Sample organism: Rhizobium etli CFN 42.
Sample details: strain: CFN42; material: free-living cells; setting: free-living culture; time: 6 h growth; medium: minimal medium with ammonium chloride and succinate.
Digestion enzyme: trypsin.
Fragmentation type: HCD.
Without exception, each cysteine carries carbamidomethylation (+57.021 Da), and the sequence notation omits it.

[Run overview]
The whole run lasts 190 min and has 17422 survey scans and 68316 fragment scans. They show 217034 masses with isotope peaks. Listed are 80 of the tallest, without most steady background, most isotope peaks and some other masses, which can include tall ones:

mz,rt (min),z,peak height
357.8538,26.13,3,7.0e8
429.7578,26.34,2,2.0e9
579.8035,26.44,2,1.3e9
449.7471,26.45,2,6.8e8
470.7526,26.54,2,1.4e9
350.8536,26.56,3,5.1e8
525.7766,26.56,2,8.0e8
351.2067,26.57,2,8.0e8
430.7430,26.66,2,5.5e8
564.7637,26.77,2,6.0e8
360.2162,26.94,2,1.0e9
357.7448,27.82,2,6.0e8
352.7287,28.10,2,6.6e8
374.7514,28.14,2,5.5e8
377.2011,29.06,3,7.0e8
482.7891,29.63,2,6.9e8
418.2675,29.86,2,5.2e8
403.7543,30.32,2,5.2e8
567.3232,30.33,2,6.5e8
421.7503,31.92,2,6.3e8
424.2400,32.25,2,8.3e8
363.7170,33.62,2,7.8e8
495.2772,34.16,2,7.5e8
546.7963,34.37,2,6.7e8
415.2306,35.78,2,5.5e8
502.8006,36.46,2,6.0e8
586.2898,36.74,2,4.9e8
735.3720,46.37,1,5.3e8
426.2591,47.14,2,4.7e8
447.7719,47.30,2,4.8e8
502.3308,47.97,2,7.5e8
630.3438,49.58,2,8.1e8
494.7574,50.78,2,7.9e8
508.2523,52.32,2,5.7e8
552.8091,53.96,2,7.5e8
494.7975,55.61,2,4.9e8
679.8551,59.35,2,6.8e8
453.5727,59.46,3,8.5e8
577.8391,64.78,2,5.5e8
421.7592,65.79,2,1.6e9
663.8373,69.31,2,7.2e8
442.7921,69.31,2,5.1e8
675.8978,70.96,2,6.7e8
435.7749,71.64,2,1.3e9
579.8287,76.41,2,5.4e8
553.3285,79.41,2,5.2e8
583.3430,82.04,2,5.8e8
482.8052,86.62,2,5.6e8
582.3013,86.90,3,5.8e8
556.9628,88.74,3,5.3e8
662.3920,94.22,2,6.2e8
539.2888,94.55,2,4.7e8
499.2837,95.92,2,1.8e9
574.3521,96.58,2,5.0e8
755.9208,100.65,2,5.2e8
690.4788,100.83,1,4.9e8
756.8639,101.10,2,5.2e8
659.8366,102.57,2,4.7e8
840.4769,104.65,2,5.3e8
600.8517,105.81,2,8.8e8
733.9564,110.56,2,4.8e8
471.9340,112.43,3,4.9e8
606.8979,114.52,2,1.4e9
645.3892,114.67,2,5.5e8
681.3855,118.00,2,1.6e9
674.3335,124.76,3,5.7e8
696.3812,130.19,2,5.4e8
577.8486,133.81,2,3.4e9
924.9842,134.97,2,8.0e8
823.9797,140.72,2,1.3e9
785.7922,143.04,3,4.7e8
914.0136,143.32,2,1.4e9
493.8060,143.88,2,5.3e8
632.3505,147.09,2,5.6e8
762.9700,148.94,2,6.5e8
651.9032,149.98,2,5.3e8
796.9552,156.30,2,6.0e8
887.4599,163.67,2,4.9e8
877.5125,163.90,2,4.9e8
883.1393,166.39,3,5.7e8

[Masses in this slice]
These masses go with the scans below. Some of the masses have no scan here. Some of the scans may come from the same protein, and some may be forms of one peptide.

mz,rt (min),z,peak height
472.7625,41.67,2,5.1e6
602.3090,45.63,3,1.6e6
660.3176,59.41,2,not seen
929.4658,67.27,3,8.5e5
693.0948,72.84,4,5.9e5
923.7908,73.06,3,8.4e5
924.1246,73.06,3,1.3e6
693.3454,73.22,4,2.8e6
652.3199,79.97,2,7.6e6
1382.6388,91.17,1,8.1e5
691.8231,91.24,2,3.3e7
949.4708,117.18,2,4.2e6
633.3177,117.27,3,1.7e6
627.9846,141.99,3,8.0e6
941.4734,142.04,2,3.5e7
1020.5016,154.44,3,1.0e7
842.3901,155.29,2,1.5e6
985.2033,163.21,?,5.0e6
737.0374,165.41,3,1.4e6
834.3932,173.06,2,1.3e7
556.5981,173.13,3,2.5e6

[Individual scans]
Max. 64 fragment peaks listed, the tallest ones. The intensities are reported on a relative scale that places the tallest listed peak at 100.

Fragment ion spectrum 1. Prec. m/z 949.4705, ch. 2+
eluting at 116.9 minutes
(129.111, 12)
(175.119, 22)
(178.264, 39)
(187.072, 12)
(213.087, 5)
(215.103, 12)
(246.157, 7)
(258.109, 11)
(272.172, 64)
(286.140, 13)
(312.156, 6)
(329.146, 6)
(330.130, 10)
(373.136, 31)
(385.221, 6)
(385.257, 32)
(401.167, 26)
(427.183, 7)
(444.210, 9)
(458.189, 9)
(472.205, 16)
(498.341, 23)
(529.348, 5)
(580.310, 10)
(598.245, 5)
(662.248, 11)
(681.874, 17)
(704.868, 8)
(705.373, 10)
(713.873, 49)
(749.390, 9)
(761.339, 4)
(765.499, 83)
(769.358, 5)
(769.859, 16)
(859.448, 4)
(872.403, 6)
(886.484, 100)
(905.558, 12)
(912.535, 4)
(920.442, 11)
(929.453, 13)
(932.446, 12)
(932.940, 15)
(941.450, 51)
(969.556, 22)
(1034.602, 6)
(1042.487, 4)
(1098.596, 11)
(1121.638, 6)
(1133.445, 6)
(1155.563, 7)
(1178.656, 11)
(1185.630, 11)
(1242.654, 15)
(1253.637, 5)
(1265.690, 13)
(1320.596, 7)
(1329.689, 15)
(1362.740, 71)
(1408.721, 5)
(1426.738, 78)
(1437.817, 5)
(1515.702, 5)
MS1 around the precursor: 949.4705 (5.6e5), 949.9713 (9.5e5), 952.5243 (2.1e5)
Ranking: {"ADVDAPSGSEGM[Oxidation]PGIIIPR": "near certain"}
Labelled peaks:
* 175.119 = y1
* 187.072 = b2
* 215.103 = int(DV)
* 272.172 = y2
* 286.140 = b3
* 329.146 = int(PSGS)
* 330.130 = int(DVD)
* 385.257 = y3
* 401.167 = b4
* 444.210 = a5
* 458.189 = int(PSGSE)
* 472.205 = b5
* 498.341 = y4
* 681.874 = y14-CH4SO²⁺
* 704.868 = y14-H2O²⁺
* 705.373 = y14-H2O²⁺ iso1
* 713.873 = y14²⁺
* 749.390 = y15²⁺
* 765.499 = y7
* 905.558 = y9-CH4SO
* 912.535 = y8
* 969.556 = y9
* 1034.602 = y10-CH4SO
* 1098.596 = y10
* 1121.638 = y11-CH4SO
* 1133.445 = b12
* 1178.656 = y12-CH4SO
* 1185.630 = y11
* 1242.654 = y12
* 1265.690 = y13-CH4SO
* 1329.689 = y13
* 1362.740 = y14-CH4SO
* 1408.721 = y14-H2O
* 1426.738 = y14

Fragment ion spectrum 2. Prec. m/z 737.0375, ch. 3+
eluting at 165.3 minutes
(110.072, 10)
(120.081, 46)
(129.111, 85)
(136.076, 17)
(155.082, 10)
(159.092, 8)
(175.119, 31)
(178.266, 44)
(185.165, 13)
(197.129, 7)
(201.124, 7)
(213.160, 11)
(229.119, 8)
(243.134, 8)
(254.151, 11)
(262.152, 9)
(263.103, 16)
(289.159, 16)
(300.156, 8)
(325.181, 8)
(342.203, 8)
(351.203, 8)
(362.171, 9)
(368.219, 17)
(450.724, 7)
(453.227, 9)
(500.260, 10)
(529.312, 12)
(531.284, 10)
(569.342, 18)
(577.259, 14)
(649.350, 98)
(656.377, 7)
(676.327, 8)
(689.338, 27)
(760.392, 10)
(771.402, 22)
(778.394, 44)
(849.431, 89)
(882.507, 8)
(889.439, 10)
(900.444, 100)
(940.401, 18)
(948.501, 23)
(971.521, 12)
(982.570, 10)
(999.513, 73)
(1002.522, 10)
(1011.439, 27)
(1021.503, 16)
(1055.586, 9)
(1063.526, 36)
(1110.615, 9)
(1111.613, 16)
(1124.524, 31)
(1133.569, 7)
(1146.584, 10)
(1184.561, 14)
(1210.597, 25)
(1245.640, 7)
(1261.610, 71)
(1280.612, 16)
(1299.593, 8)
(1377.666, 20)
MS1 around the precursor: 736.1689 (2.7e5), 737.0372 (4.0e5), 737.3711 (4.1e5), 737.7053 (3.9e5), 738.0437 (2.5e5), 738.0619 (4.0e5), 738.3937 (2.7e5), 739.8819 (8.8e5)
Ranking: {"RIEGISDEVFDVAEPVMFR": "near certain"}
Labelled peaks:
* 120.081 = Imm-F
* 175.119 = y1
* 197.129 = int(PV)
* 201.124 = int(IS)
* 229.119 = int(EV)
* 243.134 = int(IE)
* 263.103 = int(FD)
* 300.156 = int(IEG)
* 325.181 = y5²⁺
* 362.171 = int(VFD)
* 450.724 = b8²⁺
* 453.227 = y3
* 500.260 = b9²⁺
* 569.342 = b5
* 649.350 = y5
* 656.377 = b6
* 771.402 = b7
* 778.394 = y6
* 849.431 = y7
* 900.444 = b8
* 948.501 = y8
* 971.521 = a9
* 999.513 = b9
* 1063.526 = y9
* 1146.584 = b10
* 1210.597 = y10
* 1261.610 = b11

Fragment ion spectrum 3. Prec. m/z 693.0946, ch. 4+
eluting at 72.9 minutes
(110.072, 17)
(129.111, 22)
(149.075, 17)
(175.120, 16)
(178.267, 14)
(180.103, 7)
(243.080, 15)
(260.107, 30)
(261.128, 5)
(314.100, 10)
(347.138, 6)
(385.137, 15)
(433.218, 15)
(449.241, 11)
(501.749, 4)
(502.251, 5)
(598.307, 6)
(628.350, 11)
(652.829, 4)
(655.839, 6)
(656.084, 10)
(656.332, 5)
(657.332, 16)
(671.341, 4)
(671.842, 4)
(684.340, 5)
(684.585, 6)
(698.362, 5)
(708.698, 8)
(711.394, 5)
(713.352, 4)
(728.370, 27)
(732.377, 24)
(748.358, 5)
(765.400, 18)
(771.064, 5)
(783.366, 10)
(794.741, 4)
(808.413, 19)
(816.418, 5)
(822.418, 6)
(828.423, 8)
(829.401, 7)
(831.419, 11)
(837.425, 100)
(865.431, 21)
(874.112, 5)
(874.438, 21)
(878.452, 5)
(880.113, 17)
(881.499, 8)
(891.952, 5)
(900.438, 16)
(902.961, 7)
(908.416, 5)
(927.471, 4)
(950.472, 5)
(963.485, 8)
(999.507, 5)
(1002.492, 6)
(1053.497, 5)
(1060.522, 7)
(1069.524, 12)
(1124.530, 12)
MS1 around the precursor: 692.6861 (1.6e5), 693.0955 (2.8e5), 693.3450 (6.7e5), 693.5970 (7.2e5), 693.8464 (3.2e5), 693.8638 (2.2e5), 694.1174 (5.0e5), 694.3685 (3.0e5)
Ranking: {"MQSEVAYRPVLGTAYTHHAGQAPER": "near certain"}
Labelled peaks:
* 110.072 = Imm-H
* 175.120 = y1
* 243.080 = b2-NH3
* 260.107 = b2
* 347.138 = b3
* 433.218 = y8²⁺
* 501.749 = y9²⁺
* 502.251 = y9²⁺ iso1
* 657.332 = y6
* 708.698 = y19³⁺
* 728.370 = y7
* 732.377 = y20³⁺
* 748.358 = y14²⁺
* 765.400 = y21³⁺
* 808.413 = y22³⁺
* 837.425 = y23³⁺
* 865.431 = y8
* 880.113 = y24³⁺
* 902.961 = y17²⁺
* 1002.492 = y9

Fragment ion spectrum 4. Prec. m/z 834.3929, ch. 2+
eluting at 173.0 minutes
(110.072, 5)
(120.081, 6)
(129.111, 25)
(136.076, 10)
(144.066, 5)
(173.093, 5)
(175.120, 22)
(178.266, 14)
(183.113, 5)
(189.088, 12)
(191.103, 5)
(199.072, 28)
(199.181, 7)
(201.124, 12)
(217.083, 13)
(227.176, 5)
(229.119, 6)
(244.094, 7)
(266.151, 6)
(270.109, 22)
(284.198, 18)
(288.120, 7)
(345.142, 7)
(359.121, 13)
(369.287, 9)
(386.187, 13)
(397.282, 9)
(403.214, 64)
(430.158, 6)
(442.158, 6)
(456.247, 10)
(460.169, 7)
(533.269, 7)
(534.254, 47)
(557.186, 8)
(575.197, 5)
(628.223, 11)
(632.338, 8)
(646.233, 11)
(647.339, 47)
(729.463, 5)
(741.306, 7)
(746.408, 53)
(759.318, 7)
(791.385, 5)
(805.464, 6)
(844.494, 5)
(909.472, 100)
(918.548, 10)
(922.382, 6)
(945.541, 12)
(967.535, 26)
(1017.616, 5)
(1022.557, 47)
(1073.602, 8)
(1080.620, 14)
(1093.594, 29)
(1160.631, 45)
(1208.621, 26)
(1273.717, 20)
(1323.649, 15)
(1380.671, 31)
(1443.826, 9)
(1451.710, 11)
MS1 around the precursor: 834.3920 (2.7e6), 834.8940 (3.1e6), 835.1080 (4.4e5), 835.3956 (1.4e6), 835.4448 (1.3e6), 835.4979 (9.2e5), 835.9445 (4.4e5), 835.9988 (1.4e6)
Ranking: {"DTAGDDALYVLMPMR": "near certain"}
Labelled peaks:
* 136.076 = Imm-Y
* 173.093 = int(TA)
* 175.120 = y1
* 189.088 = a2
* 199.072 = b2-H2O
* 217.083 = b2
* 244.094 = int(AGD)
* 270.109 = b3-H2O
* 288.120 = b3
* 345.142 = b4
* 359.121 = int(AGDD)
* 386.187 = y3-NH3
* 403.214 = y3
* 442.158 = b5-H2O
* 460.169 = b5
* 534.254 = y4
* 557.186 = b6-H2O
* 575.197 = b6
* 628.223 = b7-H2O
* 646.233 = b7
* 647.339 = y5
* 741.306 = b8-H2O
* 746.408 = y6
* 759.318 = b8
* 909.472 = y7
* 922.382 = b9
* 1022.557 = y8
* 1093.594 = y9
* 1208.621 = y10
* 1323.649 = y11
* 1380.671 = y12
* 1451.710 = y13

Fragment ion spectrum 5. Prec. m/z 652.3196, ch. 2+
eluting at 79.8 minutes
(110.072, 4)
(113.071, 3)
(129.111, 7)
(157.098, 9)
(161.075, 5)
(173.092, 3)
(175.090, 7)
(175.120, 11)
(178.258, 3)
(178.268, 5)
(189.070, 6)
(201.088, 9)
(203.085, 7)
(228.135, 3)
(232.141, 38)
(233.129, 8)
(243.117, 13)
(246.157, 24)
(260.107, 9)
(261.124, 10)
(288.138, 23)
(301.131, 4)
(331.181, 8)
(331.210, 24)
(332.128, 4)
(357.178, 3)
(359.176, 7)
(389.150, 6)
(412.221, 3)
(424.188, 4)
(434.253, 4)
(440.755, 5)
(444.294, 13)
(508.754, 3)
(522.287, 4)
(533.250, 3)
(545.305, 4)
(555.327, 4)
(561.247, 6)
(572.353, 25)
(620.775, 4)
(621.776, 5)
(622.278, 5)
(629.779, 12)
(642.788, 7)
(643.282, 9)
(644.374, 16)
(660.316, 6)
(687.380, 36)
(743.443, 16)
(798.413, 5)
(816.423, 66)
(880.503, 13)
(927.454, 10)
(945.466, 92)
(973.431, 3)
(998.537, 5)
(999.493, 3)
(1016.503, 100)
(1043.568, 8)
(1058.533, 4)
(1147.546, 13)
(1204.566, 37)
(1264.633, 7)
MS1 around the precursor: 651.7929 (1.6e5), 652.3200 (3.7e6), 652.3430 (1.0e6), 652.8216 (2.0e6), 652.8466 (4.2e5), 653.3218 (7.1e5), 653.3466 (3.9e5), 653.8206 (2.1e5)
Ranking: {"VGMAEEDQIVGR": "near certain"}
Labelled peaks:
* 157.098 = b2
* 161.075 = int(GM-CO)
* 173.092 = int(AE-CO)
* 175.090 = int(MA-CO)
* 175.120 = y1
* 189.070 = int(GM)
* 201.088 = int(AE)
* 203.085 = int(MA)
* 232.141 = y2
* 260.107 = int(GMA)
* 288.138 = b3
* 331.181 = a4
* 331.210 = y3
* 332.128 = int(MAE)
* 357.178 = int(DQI)
* 359.176 = b4
* 389.150 = int(GMAE)
* 444.294 = y4
* 508.754 = y9²⁺
* 555.327 = y5-NH3
* 572.353 = y5
* 687.380 = y6
* 798.413 = y7-H2O
* 816.423 = y7
* 927.454 = y8-H2O
* 945.466 = y8
* 973.431 = b9
* 1016.503 = y9
* 1147.546 = y10
* 1204.566 = y11

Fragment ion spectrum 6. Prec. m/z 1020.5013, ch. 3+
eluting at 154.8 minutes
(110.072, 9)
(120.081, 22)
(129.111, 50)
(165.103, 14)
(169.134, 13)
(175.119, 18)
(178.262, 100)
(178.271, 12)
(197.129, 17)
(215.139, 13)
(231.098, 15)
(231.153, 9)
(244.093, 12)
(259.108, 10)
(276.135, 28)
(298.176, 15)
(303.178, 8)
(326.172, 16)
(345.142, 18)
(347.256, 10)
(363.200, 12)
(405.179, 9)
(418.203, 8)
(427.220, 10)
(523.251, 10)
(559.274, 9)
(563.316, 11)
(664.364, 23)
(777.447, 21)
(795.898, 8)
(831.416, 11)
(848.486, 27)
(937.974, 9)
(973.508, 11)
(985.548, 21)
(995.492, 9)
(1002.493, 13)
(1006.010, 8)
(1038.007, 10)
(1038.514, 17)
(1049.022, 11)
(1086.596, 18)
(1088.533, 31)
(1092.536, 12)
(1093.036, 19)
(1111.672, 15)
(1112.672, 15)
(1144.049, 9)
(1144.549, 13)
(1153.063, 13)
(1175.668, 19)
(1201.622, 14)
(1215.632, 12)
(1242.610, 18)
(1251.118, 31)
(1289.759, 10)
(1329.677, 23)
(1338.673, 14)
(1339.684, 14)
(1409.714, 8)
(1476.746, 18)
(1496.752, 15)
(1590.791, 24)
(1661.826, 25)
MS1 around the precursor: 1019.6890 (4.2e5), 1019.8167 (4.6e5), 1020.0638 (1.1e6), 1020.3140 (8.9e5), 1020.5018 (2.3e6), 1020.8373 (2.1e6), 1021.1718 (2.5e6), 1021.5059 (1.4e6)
Ranking: {"LTTENPVETAENVANFNETHALTSLSTR": "near certain"}
Labelled peaks:
* 110.072 = Imm-H
* 120.081 = Imm-F
* 175.119 = y1
* 197.129 = b2-H2O
* 215.139 = b2
* 231.098 = int(TE)
* 244.093 = int(EN)
* 298.176 = b3-H2O
* 326.172 = int(PVE)
* 345.142 = int(TEN)
* 363.200 = y3
* 427.220 = b4-H2O
* 559.274 = b5
* 563.316 = y5
* 664.364 = y6
* 777.447 = y7
* 795.898 = y14²⁺
* 831.416 = y15²⁺
* 848.486 = y8
* 937.974 = y17²⁺
* 985.548 = y9
* 1002.493 = y18²⁺
* 1038.007 = y19²⁺
* 1038.514 = b10-H2O
* 1086.596 = y10
* 1088.533 = y20²⁺
* 1144.049 = y21-H2O²⁺
* 1144.549 = y21-NH3²⁺
* 1153.063 = y21²⁺
* 1215.632 = y11
* 1242.610 = y23-NH3²⁺
* 1251.118 = y23²⁺
* 1329.677 = y12
* 1476.746 = y13
* 1590.791 = y14
* 1661.826 = y15

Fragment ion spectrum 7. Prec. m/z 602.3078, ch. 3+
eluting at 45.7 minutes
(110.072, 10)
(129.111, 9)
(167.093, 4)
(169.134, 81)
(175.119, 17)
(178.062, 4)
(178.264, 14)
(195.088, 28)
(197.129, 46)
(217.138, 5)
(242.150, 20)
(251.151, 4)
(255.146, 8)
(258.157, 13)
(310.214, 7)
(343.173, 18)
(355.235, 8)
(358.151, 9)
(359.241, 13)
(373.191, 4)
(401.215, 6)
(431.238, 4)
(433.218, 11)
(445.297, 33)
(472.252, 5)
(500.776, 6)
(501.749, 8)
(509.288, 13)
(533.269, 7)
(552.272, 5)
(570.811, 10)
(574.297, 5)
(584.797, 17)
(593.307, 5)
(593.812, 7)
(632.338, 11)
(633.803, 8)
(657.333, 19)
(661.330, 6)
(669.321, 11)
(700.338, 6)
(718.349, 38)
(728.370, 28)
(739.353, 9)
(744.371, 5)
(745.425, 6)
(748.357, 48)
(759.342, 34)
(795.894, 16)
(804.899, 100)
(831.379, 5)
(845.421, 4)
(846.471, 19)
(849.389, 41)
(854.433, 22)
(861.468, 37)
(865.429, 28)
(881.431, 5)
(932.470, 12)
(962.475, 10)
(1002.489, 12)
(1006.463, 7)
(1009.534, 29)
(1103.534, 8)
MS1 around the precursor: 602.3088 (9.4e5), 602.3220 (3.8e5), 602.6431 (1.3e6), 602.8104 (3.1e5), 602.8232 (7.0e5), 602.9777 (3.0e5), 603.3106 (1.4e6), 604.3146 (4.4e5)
Against scan 3, this peptide measures about 964.45 Da lighter. Shared peaks include scan 3's y1, y6, y7, y8, y8²⁺, y9, y9²⁺ and y14²⁺.
Ranking: {"PVLGTAYTHHAGQAPER": "near certain"}
Labelled peaks:
* 110.072 = Imm-H
* 169.134 = a2
* 175.119 = y1
* 197.129 = b2
* 310.214 = b3
* 401.215 = y3
* 433.218 = y8²⁺
* 472.252 = y4
* 501.749 = y9²⁺
* 552.272 = y10²⁺
* 633.803 = y11²⁺
* 657.333 = y6
* 669.321 = y12²⁺
* 728.370 = y7
* 739.353 = y14-H2O²⁺
* 748.357 = y14²⁺
* 795.894 = y15-H2O²⁺
* 804.899 = y15²⁺
* 845.421 = y16-H2O²⁺
* 854.433 = y16²⁺
* 865.429 = y8
* 1002.489 = y9
* 1103.534 = y10

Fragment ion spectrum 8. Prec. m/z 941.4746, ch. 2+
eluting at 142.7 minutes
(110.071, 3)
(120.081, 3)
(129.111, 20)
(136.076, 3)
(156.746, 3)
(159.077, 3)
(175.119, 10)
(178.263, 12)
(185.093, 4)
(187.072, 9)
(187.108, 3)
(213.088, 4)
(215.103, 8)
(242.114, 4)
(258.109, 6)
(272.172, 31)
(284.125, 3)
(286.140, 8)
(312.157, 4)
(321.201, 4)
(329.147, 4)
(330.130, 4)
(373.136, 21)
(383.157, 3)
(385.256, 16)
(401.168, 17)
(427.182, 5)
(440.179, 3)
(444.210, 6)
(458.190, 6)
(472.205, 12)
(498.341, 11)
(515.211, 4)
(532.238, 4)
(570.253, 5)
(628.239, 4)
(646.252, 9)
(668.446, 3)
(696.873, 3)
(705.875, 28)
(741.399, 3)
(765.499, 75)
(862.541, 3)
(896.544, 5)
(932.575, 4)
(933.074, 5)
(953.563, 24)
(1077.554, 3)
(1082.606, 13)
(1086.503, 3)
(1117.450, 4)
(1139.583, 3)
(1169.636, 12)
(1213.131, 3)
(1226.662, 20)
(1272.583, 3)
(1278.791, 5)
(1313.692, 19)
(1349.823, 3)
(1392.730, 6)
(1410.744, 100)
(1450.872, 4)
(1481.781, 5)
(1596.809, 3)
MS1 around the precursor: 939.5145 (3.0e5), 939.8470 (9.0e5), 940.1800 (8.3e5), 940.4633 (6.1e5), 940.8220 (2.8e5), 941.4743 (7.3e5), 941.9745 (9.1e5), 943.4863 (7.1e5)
Against scan 1, the neutral mass is about 15.99 Da lighter. The peaks in common include scan 1's b3, b4, b5, y1, y2, y3, y4 and y7. Moved by the same mass: that scan's b12 to 1117.450, y8 to 896.544, y9 to 953.563, y10 to 1082.606, y11 to 1169.636.
Ranking: {"ADVDAPSGSEGMPGIIIPR": "near certain"}
Labelled peaks:
* 159.077 = a2
* 175.119 = y1
* 185.093 = int(PS)
* 187.072 = b2
* 187.108 = int(DV-CO)
* 215.103 = int(DV)
* 242.114 = int(PSG)
* 272.172 = y2
* 284.125 = int(DAP)
* 286.140 = b3
* 329.147 = int(PSGS)
* 330.130 = int(DVD)
* 383.157 = b4-H2O
* 385.256 = y3
* 401.168 = b4
* 444.210 = a5
* 458.190 = int(PSGSE)
* 472.205 = b5
* 498.341 = y4
* 515.211 = int(PSGSEG)
* 668.446 = y6
* 696.873 = y14-H2O²⁺
* 705.875 = y14²⁺
* 741.399 = y15²⁺
* 765.499 = y7
* 896.544 = y8
* 953.563 = y9
* 1082.606 = y10
* 1117.450 = b12
* 1169.636 = y11
* 1226.662 = y12
* 1313.692 = y13
* 1392.730 = y14-H2O
* 1410.744 = y14
* 1481.781 = y15
* 1596.809 = y16

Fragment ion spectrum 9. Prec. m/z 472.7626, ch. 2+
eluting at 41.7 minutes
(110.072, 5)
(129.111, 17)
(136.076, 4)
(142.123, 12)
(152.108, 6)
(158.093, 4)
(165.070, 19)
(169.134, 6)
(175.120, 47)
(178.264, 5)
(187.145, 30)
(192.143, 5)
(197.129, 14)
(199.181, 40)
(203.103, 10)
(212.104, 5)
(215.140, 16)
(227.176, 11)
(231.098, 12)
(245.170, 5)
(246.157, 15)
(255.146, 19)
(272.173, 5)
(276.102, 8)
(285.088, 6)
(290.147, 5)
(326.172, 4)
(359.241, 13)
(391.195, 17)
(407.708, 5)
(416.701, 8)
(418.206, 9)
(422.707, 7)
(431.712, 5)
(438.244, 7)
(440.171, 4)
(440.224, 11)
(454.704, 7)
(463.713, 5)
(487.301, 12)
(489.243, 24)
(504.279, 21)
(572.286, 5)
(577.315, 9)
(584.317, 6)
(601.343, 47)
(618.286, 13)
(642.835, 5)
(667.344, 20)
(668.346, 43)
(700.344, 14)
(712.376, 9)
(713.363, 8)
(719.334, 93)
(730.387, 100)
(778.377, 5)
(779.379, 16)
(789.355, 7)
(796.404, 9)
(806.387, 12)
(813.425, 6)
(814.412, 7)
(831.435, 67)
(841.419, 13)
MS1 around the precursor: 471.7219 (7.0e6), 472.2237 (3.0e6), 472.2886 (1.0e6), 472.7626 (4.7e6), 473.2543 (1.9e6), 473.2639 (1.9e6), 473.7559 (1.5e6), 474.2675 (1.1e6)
Ranking: {"LTENQLAR": "near certain"}
Labelled peaks:
* 158.093 = y1-NH3
* 175.120 = y1
* 187.145 = a2
* 197.129 = b2-H2O
* 203.103 = int(TE-CO)
* 215.140 = b2
* 231.098 = int(TE)
* 246.157 = y2
* 326.172 = b3-H2O
* 359.241 = y3
* 407.708 = y7-NH3²⁺
* 487.301 = y4
* 584.317 = y5-NH3
* 601.343 = y5
* 712.376 = y6-H2O
* 713.363 = y6-NH3
* 730.387 = y6
* 813.425 = y7-H2O
* 814.412 = y7-NH3
* 831.435 = y7

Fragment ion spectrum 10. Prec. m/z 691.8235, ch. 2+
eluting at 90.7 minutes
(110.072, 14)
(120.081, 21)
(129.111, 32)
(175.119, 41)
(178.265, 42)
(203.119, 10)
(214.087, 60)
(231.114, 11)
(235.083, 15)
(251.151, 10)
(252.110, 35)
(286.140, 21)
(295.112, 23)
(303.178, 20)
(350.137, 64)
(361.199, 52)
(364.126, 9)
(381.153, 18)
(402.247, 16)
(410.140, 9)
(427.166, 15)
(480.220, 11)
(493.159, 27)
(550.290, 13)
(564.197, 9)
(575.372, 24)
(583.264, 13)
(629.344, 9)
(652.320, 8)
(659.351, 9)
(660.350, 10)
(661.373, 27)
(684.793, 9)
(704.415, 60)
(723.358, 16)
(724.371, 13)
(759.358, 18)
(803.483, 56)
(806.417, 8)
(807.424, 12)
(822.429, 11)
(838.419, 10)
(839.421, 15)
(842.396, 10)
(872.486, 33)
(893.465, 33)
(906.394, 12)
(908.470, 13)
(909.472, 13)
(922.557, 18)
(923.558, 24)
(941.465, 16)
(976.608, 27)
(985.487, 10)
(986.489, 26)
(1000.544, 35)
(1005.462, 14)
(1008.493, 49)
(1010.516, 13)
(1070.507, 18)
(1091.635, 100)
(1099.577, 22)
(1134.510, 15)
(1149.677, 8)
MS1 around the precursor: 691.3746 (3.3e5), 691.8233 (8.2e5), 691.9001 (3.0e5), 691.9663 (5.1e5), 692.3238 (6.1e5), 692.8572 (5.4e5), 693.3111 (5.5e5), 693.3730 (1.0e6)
Ranking: {"VDCTTFAQAVDR": "very likely"}
Labelled peaks:
* 120.081 = Imm-F
* 175.119 = y1
* 659.351 = y6
* 806.417 = y7
* 1008.493 = y9

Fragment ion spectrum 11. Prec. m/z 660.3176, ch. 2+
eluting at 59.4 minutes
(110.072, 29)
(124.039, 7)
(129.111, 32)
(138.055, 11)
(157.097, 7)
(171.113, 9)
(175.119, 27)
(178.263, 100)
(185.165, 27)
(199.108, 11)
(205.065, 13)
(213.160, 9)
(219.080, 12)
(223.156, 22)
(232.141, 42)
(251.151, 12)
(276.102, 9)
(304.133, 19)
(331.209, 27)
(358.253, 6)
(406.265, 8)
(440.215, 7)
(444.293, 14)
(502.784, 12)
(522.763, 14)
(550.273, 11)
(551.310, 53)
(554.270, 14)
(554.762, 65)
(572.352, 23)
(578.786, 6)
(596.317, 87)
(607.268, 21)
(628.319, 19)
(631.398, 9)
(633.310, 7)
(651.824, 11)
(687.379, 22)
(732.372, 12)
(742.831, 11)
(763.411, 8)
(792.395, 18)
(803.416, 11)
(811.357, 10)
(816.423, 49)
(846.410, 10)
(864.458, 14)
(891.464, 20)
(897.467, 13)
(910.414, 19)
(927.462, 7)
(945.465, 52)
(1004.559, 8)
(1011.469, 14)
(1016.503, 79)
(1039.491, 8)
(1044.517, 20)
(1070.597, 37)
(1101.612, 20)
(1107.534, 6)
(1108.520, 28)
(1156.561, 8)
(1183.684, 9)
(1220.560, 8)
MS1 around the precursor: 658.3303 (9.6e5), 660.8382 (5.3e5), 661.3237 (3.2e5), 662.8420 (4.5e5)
Against scan 5, the neutral mass is about 16.00 Da heavier. The peaks in common include that scan's y2, y3, y4, y5, y6, y7, y8 and y9. Moved by the same mass: that scan's b3 to 304.133, y11 to 1220.560.
Ranking: {"VGM[Oxidation]AEEDQIVGR": "near certain"}
Labelled peaks:
* 157.097 = b2
* 175.119 = y1
* 232.141 = y2
* 276.102 = int(GM[Oxidation]A)
* 304.133 = b3
* 331.209 = y3
* 440.215 = b5-CH4SO
* 444.293 = y4
* 572.352 = y5
* 628.319 = prec-CH4SO²⁺
* 687.379 = y6
* 816.423 = y7
* 927.462 = y8-H2O
* 945.465 = y8
* 1016.503 = y9
* 1156.561 = y11-CH4SO
* 1220.560 = y11

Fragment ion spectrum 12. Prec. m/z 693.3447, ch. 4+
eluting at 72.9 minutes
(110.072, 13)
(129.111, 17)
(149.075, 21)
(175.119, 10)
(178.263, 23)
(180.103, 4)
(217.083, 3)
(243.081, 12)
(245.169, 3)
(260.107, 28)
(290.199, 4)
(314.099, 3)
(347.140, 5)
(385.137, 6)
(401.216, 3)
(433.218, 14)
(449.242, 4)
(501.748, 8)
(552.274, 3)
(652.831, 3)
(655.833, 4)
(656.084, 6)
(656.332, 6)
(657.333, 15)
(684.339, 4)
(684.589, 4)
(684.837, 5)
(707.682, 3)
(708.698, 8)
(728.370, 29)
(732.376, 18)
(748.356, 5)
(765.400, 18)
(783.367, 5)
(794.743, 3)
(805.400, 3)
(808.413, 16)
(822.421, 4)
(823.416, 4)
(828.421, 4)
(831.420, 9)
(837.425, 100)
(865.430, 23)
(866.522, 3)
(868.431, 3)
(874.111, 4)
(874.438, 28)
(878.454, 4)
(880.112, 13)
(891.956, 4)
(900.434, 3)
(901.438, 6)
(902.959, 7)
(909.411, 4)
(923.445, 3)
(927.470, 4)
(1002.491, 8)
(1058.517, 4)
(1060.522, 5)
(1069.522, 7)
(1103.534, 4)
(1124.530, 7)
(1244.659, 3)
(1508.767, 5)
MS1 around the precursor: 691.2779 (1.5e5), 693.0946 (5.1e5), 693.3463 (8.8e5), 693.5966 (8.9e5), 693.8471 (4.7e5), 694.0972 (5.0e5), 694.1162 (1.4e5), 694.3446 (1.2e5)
Ranking: {"MQSEVAYRPVLGTAYTHHAGQAPER selected as M+1": "near certain"}
Labelled peaks:
* 110.072 = Imm-H
* 175.119 = y1
* 217.083 = int(SE)
* 243.081 = b2-NH3
* 260.107 = b2
* 347.140 = b3
* 401.216 = y3
* 433.218 = y8²⁺
* 501.748 = y9²⁺
* 552.274 = y10²⁺
* 657.333 = y6
* 708.698 = y19³⁺
* 728.370 = y7
* 732.376 = y20³⁺
* 748.356 = y14²⁺
* 765.400 = y21³⁺
* 808.413 = y22³⁺
* 837.425 = y23³⁺
* 865.430 = y8
* 880.112 = y24³⁺
* 902.959 = y17²⁺
* 1002.491 = y9
* 1103.534 = y10

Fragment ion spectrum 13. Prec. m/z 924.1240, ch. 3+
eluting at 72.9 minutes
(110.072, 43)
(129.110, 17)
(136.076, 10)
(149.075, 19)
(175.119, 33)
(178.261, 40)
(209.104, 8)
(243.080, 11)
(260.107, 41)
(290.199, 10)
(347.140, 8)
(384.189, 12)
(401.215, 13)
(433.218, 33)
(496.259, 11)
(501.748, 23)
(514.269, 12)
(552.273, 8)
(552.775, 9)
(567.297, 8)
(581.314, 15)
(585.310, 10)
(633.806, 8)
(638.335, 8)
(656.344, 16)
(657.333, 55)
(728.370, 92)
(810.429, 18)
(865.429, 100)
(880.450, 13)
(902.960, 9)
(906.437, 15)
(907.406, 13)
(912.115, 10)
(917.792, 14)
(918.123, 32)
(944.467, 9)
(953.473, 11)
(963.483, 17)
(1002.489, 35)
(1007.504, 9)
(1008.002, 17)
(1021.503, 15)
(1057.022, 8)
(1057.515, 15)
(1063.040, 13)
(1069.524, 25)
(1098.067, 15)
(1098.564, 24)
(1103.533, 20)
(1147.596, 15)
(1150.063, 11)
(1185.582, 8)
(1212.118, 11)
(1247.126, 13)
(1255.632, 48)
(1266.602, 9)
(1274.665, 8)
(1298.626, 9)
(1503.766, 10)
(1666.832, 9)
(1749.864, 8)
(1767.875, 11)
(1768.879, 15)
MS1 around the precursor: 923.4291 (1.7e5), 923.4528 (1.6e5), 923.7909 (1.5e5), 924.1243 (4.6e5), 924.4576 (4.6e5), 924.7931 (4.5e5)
Ranking: {"MQSEVAYRPVLGTAYTHHAGQAPER selected as M+1": "near certain"}
Labelled peaks:
* 110.072 = Imm-H
* 136.076 = Imm-Y
* 175.119 = y1
* 209.104 = int(HA)
* 243.080 = b2-NH3
* 260.107 = b2
* 347.140 = b3
* 384.189 = y3-NH3
* 401.215 = y3
* 433.218 = y8²⁺
* 501.748 = y9²⁺
* 552.273 = y10²⁺
* 552.775 = y10²⁺ iso1
* 633.806 = y11²⁺
* 657.333 = y6
* 728.370 = y7
* 865.429 = y8
* 902.960 = y17²⁺
* 917.792 = prec-H2O³⁺
* 918.123 = prec-NH3³⁺
* 944.467 = b17-NH3²⁺
* 1002.489 = y9
* 1021.503 = b18²⁺
* 1057.022 = b19²⁺
* 1057.515 = b19²⁺ iso1
* 1098.067 = y20²⁺
* 1098.564 = y20²⁺ iso1
* 1103.533 = y10
* 1147.596 = y21²⁺
* 1212.118 = y22²⁺
* 1247.126 = y23-NH3²⁺
* 1255.632 = y23²⁺
* 1266.602 = y11
* 1274.665 = b11
* 1503.766 = b14
* 1666.832 = b15
* 1749.864 = b16-H2O
* 1767.875 = b16
* 1768.879 = b16 iso1

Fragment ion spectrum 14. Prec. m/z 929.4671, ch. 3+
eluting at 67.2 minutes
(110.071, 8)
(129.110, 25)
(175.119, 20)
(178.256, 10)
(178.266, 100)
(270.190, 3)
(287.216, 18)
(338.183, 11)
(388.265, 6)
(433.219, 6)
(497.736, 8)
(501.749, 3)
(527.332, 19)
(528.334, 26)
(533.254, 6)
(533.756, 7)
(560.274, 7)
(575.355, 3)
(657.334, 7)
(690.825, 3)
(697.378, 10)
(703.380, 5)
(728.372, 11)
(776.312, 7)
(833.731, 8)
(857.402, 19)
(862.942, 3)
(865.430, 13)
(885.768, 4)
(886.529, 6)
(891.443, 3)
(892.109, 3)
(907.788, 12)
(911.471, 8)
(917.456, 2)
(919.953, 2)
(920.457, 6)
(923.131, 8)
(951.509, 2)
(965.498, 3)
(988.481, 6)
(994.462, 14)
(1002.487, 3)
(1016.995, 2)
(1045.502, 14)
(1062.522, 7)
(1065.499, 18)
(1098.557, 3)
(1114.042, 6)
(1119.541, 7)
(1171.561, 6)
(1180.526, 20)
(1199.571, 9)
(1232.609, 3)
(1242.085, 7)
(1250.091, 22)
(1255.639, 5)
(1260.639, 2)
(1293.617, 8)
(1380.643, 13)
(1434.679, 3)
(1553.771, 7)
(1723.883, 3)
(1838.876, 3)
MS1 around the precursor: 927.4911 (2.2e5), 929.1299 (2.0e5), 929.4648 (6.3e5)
Ranking: {"M[Oxidation]QSEVAYRPVLGTAYTHHAGQAPER selected as M+1": "very likely"}
Labelled peaks:
* 110.071 = Imm-H
* 175.119 = y1
* 433.219 = y8²⁺
* 501.749 = y9²⁺
* 657.334 = y6
* 728.372 = y7
* 865.430 = y8
* 907.788 = prec-CH4SO³⁺
* 917.456 = b8-CH4SO
* 1002.487 = y9
* 1232.609 = b23-H2O²⁺
* 1255.639 = y23²⁺

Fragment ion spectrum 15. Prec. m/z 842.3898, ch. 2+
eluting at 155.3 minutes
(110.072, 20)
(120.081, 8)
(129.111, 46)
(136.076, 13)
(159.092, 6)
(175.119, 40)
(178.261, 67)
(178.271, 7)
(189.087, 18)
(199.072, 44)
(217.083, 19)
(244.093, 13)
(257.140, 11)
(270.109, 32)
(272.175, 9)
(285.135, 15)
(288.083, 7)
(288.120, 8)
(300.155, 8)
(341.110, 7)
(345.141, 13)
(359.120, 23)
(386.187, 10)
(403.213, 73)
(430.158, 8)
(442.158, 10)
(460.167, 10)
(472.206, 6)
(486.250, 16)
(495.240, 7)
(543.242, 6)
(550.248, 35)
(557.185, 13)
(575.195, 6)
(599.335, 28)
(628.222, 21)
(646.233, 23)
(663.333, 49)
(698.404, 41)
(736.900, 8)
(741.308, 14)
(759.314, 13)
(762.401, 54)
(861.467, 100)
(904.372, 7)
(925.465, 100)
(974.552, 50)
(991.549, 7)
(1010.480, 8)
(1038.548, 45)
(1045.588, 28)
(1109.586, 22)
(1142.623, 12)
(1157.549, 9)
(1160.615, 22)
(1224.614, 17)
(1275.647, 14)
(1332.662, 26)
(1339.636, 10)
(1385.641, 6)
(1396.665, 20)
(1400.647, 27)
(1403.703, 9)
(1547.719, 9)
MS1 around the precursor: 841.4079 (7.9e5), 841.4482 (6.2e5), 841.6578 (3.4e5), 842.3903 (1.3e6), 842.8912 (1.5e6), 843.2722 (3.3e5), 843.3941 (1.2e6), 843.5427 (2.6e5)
Compared with scan 4, the neutral mass is about 15.99 Da heavier. Recurring here: scan 4's b3, b4, b5, b6, b7, b8, y1 and y3. Moved by the same mass: that scan's y4 to 550.248, y5 to 663.333, y6 to 762.401, y7 to 925.465, y8 to 1038.548.
Ranking: {"DTAGDDALYVLM[Oxidation]PMR": "near certain"}
Labelled peaks:
* 136.076 = Imm-Y
* 175.119 = y1
* 189.087 = a2
* 199.072 = b2-H2O
* 217.083 = b2
* 244.093 = int(AGD)
* 270.109 = b3-H2O
* 288.083 = int(GDD)
* 288.120 = b3
* 300.155 = int(DAL)
* 345.141 = b4
* 359.120 = int(AGDD)
* 386.187 = y3-NH3
* 403.213 = y3
* 442.158 = b5-H2O
* 460.167 = b5
* 486.250 = y4-CH4SO
* 550.248 = y4
* 557.185 = b6-H2O
* 575.195 = b6
* 599.335 = y5-CH4SO
* 628.222 = b7-H2O
* 646.233 = b7
* 663.333 = y5
* 698.404 = y6-CH4SO
* 741.308 = b8-H2O
* 759.314 = b8
* 762.401 = y6
* 861.467 = y7-CH4SO
* 904.372 = b9-H2O
* 925.465 = y7
* 974.552 = y8-CH4SO
* 1038.548 = y8
* 1045.588 = y9-CH4SO
* 1109.586 = y9
* 1160.615 = y10-CH4SO
* 1224.614 = y10
* 1275.647 = y11-CH4SO
* 1332.662 = y12-CH4SO
* 1339.636 = y11
* 1396.665 = y12
* 1403.703 = y13-CH4SO

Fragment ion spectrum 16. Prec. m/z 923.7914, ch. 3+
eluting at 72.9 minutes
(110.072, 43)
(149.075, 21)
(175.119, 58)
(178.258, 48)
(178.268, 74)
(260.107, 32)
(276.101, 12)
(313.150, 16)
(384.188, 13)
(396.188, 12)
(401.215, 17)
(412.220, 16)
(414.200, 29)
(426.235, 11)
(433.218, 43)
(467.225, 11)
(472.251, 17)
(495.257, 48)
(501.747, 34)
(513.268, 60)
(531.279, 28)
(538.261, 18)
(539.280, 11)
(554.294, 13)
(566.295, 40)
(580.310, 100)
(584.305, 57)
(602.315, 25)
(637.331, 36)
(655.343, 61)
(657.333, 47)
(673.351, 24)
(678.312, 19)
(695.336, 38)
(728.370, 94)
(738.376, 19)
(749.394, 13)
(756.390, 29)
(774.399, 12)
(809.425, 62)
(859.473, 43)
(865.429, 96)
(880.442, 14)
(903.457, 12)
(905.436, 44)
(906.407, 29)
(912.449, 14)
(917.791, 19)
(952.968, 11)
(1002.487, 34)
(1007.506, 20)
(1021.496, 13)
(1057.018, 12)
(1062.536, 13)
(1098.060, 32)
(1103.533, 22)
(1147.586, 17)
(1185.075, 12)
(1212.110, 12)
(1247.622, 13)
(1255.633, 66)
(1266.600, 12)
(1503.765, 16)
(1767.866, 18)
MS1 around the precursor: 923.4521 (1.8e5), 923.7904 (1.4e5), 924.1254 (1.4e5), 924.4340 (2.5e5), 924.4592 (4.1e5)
Same neutral mass as scan 3, in a different charge state and at about the same time. The peaks in common include scan 3's b2, y1, y6, y7, y8, y8²⁺, y9 and y9²⁺.
Ranking: {"MQSEVAYRPVLGTAYTHHAGQAPER": "near certain"}
Labelled peaks:
* 110.072 = Imm-H
* 175.119 = y1
* 260.107 = b2
* 384.188 = y3-NH3
* 401.215 = y3
* 433.218 = y8²⁺
* 472.251 = y4
* 501.747 = y9²⁺
* 657.333 = y6
* 728.370 = y7
* 865.429 = y8
* 917.791 = prec-H2O³⁺
* 952.968 = b17²⁺
* 1002.487 = y9
* 1021.496 = b18²⁺
* 1057.018 = b19²⁺
* 1062.536 = y19²⁺
* 1098.060 = y20²⁺
* 1103.533 = y10
* 1147.586 = y21²⁺
* 1185.075 = b22²⁺
* 1212.110 = y22²⁺
* 1255.633 = y23²⁺
* 1266.600 = y11
* 1503.765 = b14
* 1767.866 = b16

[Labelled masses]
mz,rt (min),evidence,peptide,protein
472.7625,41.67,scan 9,LTENQLAR,virF1
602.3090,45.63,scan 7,PVLGTAYTHHAGQAPER,virF1
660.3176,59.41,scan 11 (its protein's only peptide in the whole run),VGM[Oxidation]AEEDQIVGR,"Probable transcriptional regulator protein, MerR family (Q2K9Z9) (rests on one peptide)"
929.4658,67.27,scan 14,M[Oxidation]QSEVAYRPVLGTAYTHHAGQAPER selected as M+1,virF1
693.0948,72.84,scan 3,MQSEVAYRPVLGTAYTHHAGQAPER,virF1
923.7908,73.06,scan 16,MQSEVAYRPVLGTAYTHHAGQAPER,virF1
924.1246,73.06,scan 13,MQSEVAYRPVLGTAYTHHAGQAPER selected as M+1,virF1
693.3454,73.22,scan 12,MQSEVAYRPVLGTAYTHHAGQAPER selected as M+1,virF1
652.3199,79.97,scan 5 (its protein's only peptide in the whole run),VGMAEEDQIVGR,"Probable transcriptional regulator protein, MerR family (Q2K9Z9) (rests on one peptide)"
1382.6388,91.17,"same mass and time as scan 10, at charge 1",VDCTTFAQAVDR,dnaN
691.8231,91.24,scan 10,VDCTTFAQAVDR,dnaN
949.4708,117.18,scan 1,ADVDAPSGSEGM[Oxidation]PGIIIPR,dnaN
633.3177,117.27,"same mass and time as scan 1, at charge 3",ADVDAPSGSEGM[Oxidation]PGIIIPR,dnaN
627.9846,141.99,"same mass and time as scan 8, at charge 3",ADVDAPSGSEGMPGIIIPR,dnaN
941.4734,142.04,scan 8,ADVDAPSGSEGMPGIIIPR,dnaN
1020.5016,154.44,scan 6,LTTENPVETAENVANFNETHALTSLSTR,virF1
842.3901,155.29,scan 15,DTAGDDALYVLM[Oxidation]PMR,dnaN
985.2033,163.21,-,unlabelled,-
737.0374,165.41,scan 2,RIEGISDEVFDVAEPVMFR,virF1
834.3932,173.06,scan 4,DTAGDDALYVLMPMR,dnaN
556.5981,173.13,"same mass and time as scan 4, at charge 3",DTAGDDALYVLMPMR,dnaN

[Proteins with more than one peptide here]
- Scans 1, 4, 8, 10 and 15: 3 peptides of Beta sliding clamp (dnaN, Q2KDE6). These scans cover residues 185-203, 264-275 and 357-371 of its 372 residues.
- Scans 2, 3, 6, 7, 9, 12, 13, 14 and 16: 5 peptides of Virulence VirF1 protein (virF1, Q2K2D3). These scans cover residues 39-66, 103-135 and 144-162 of its 203 residues.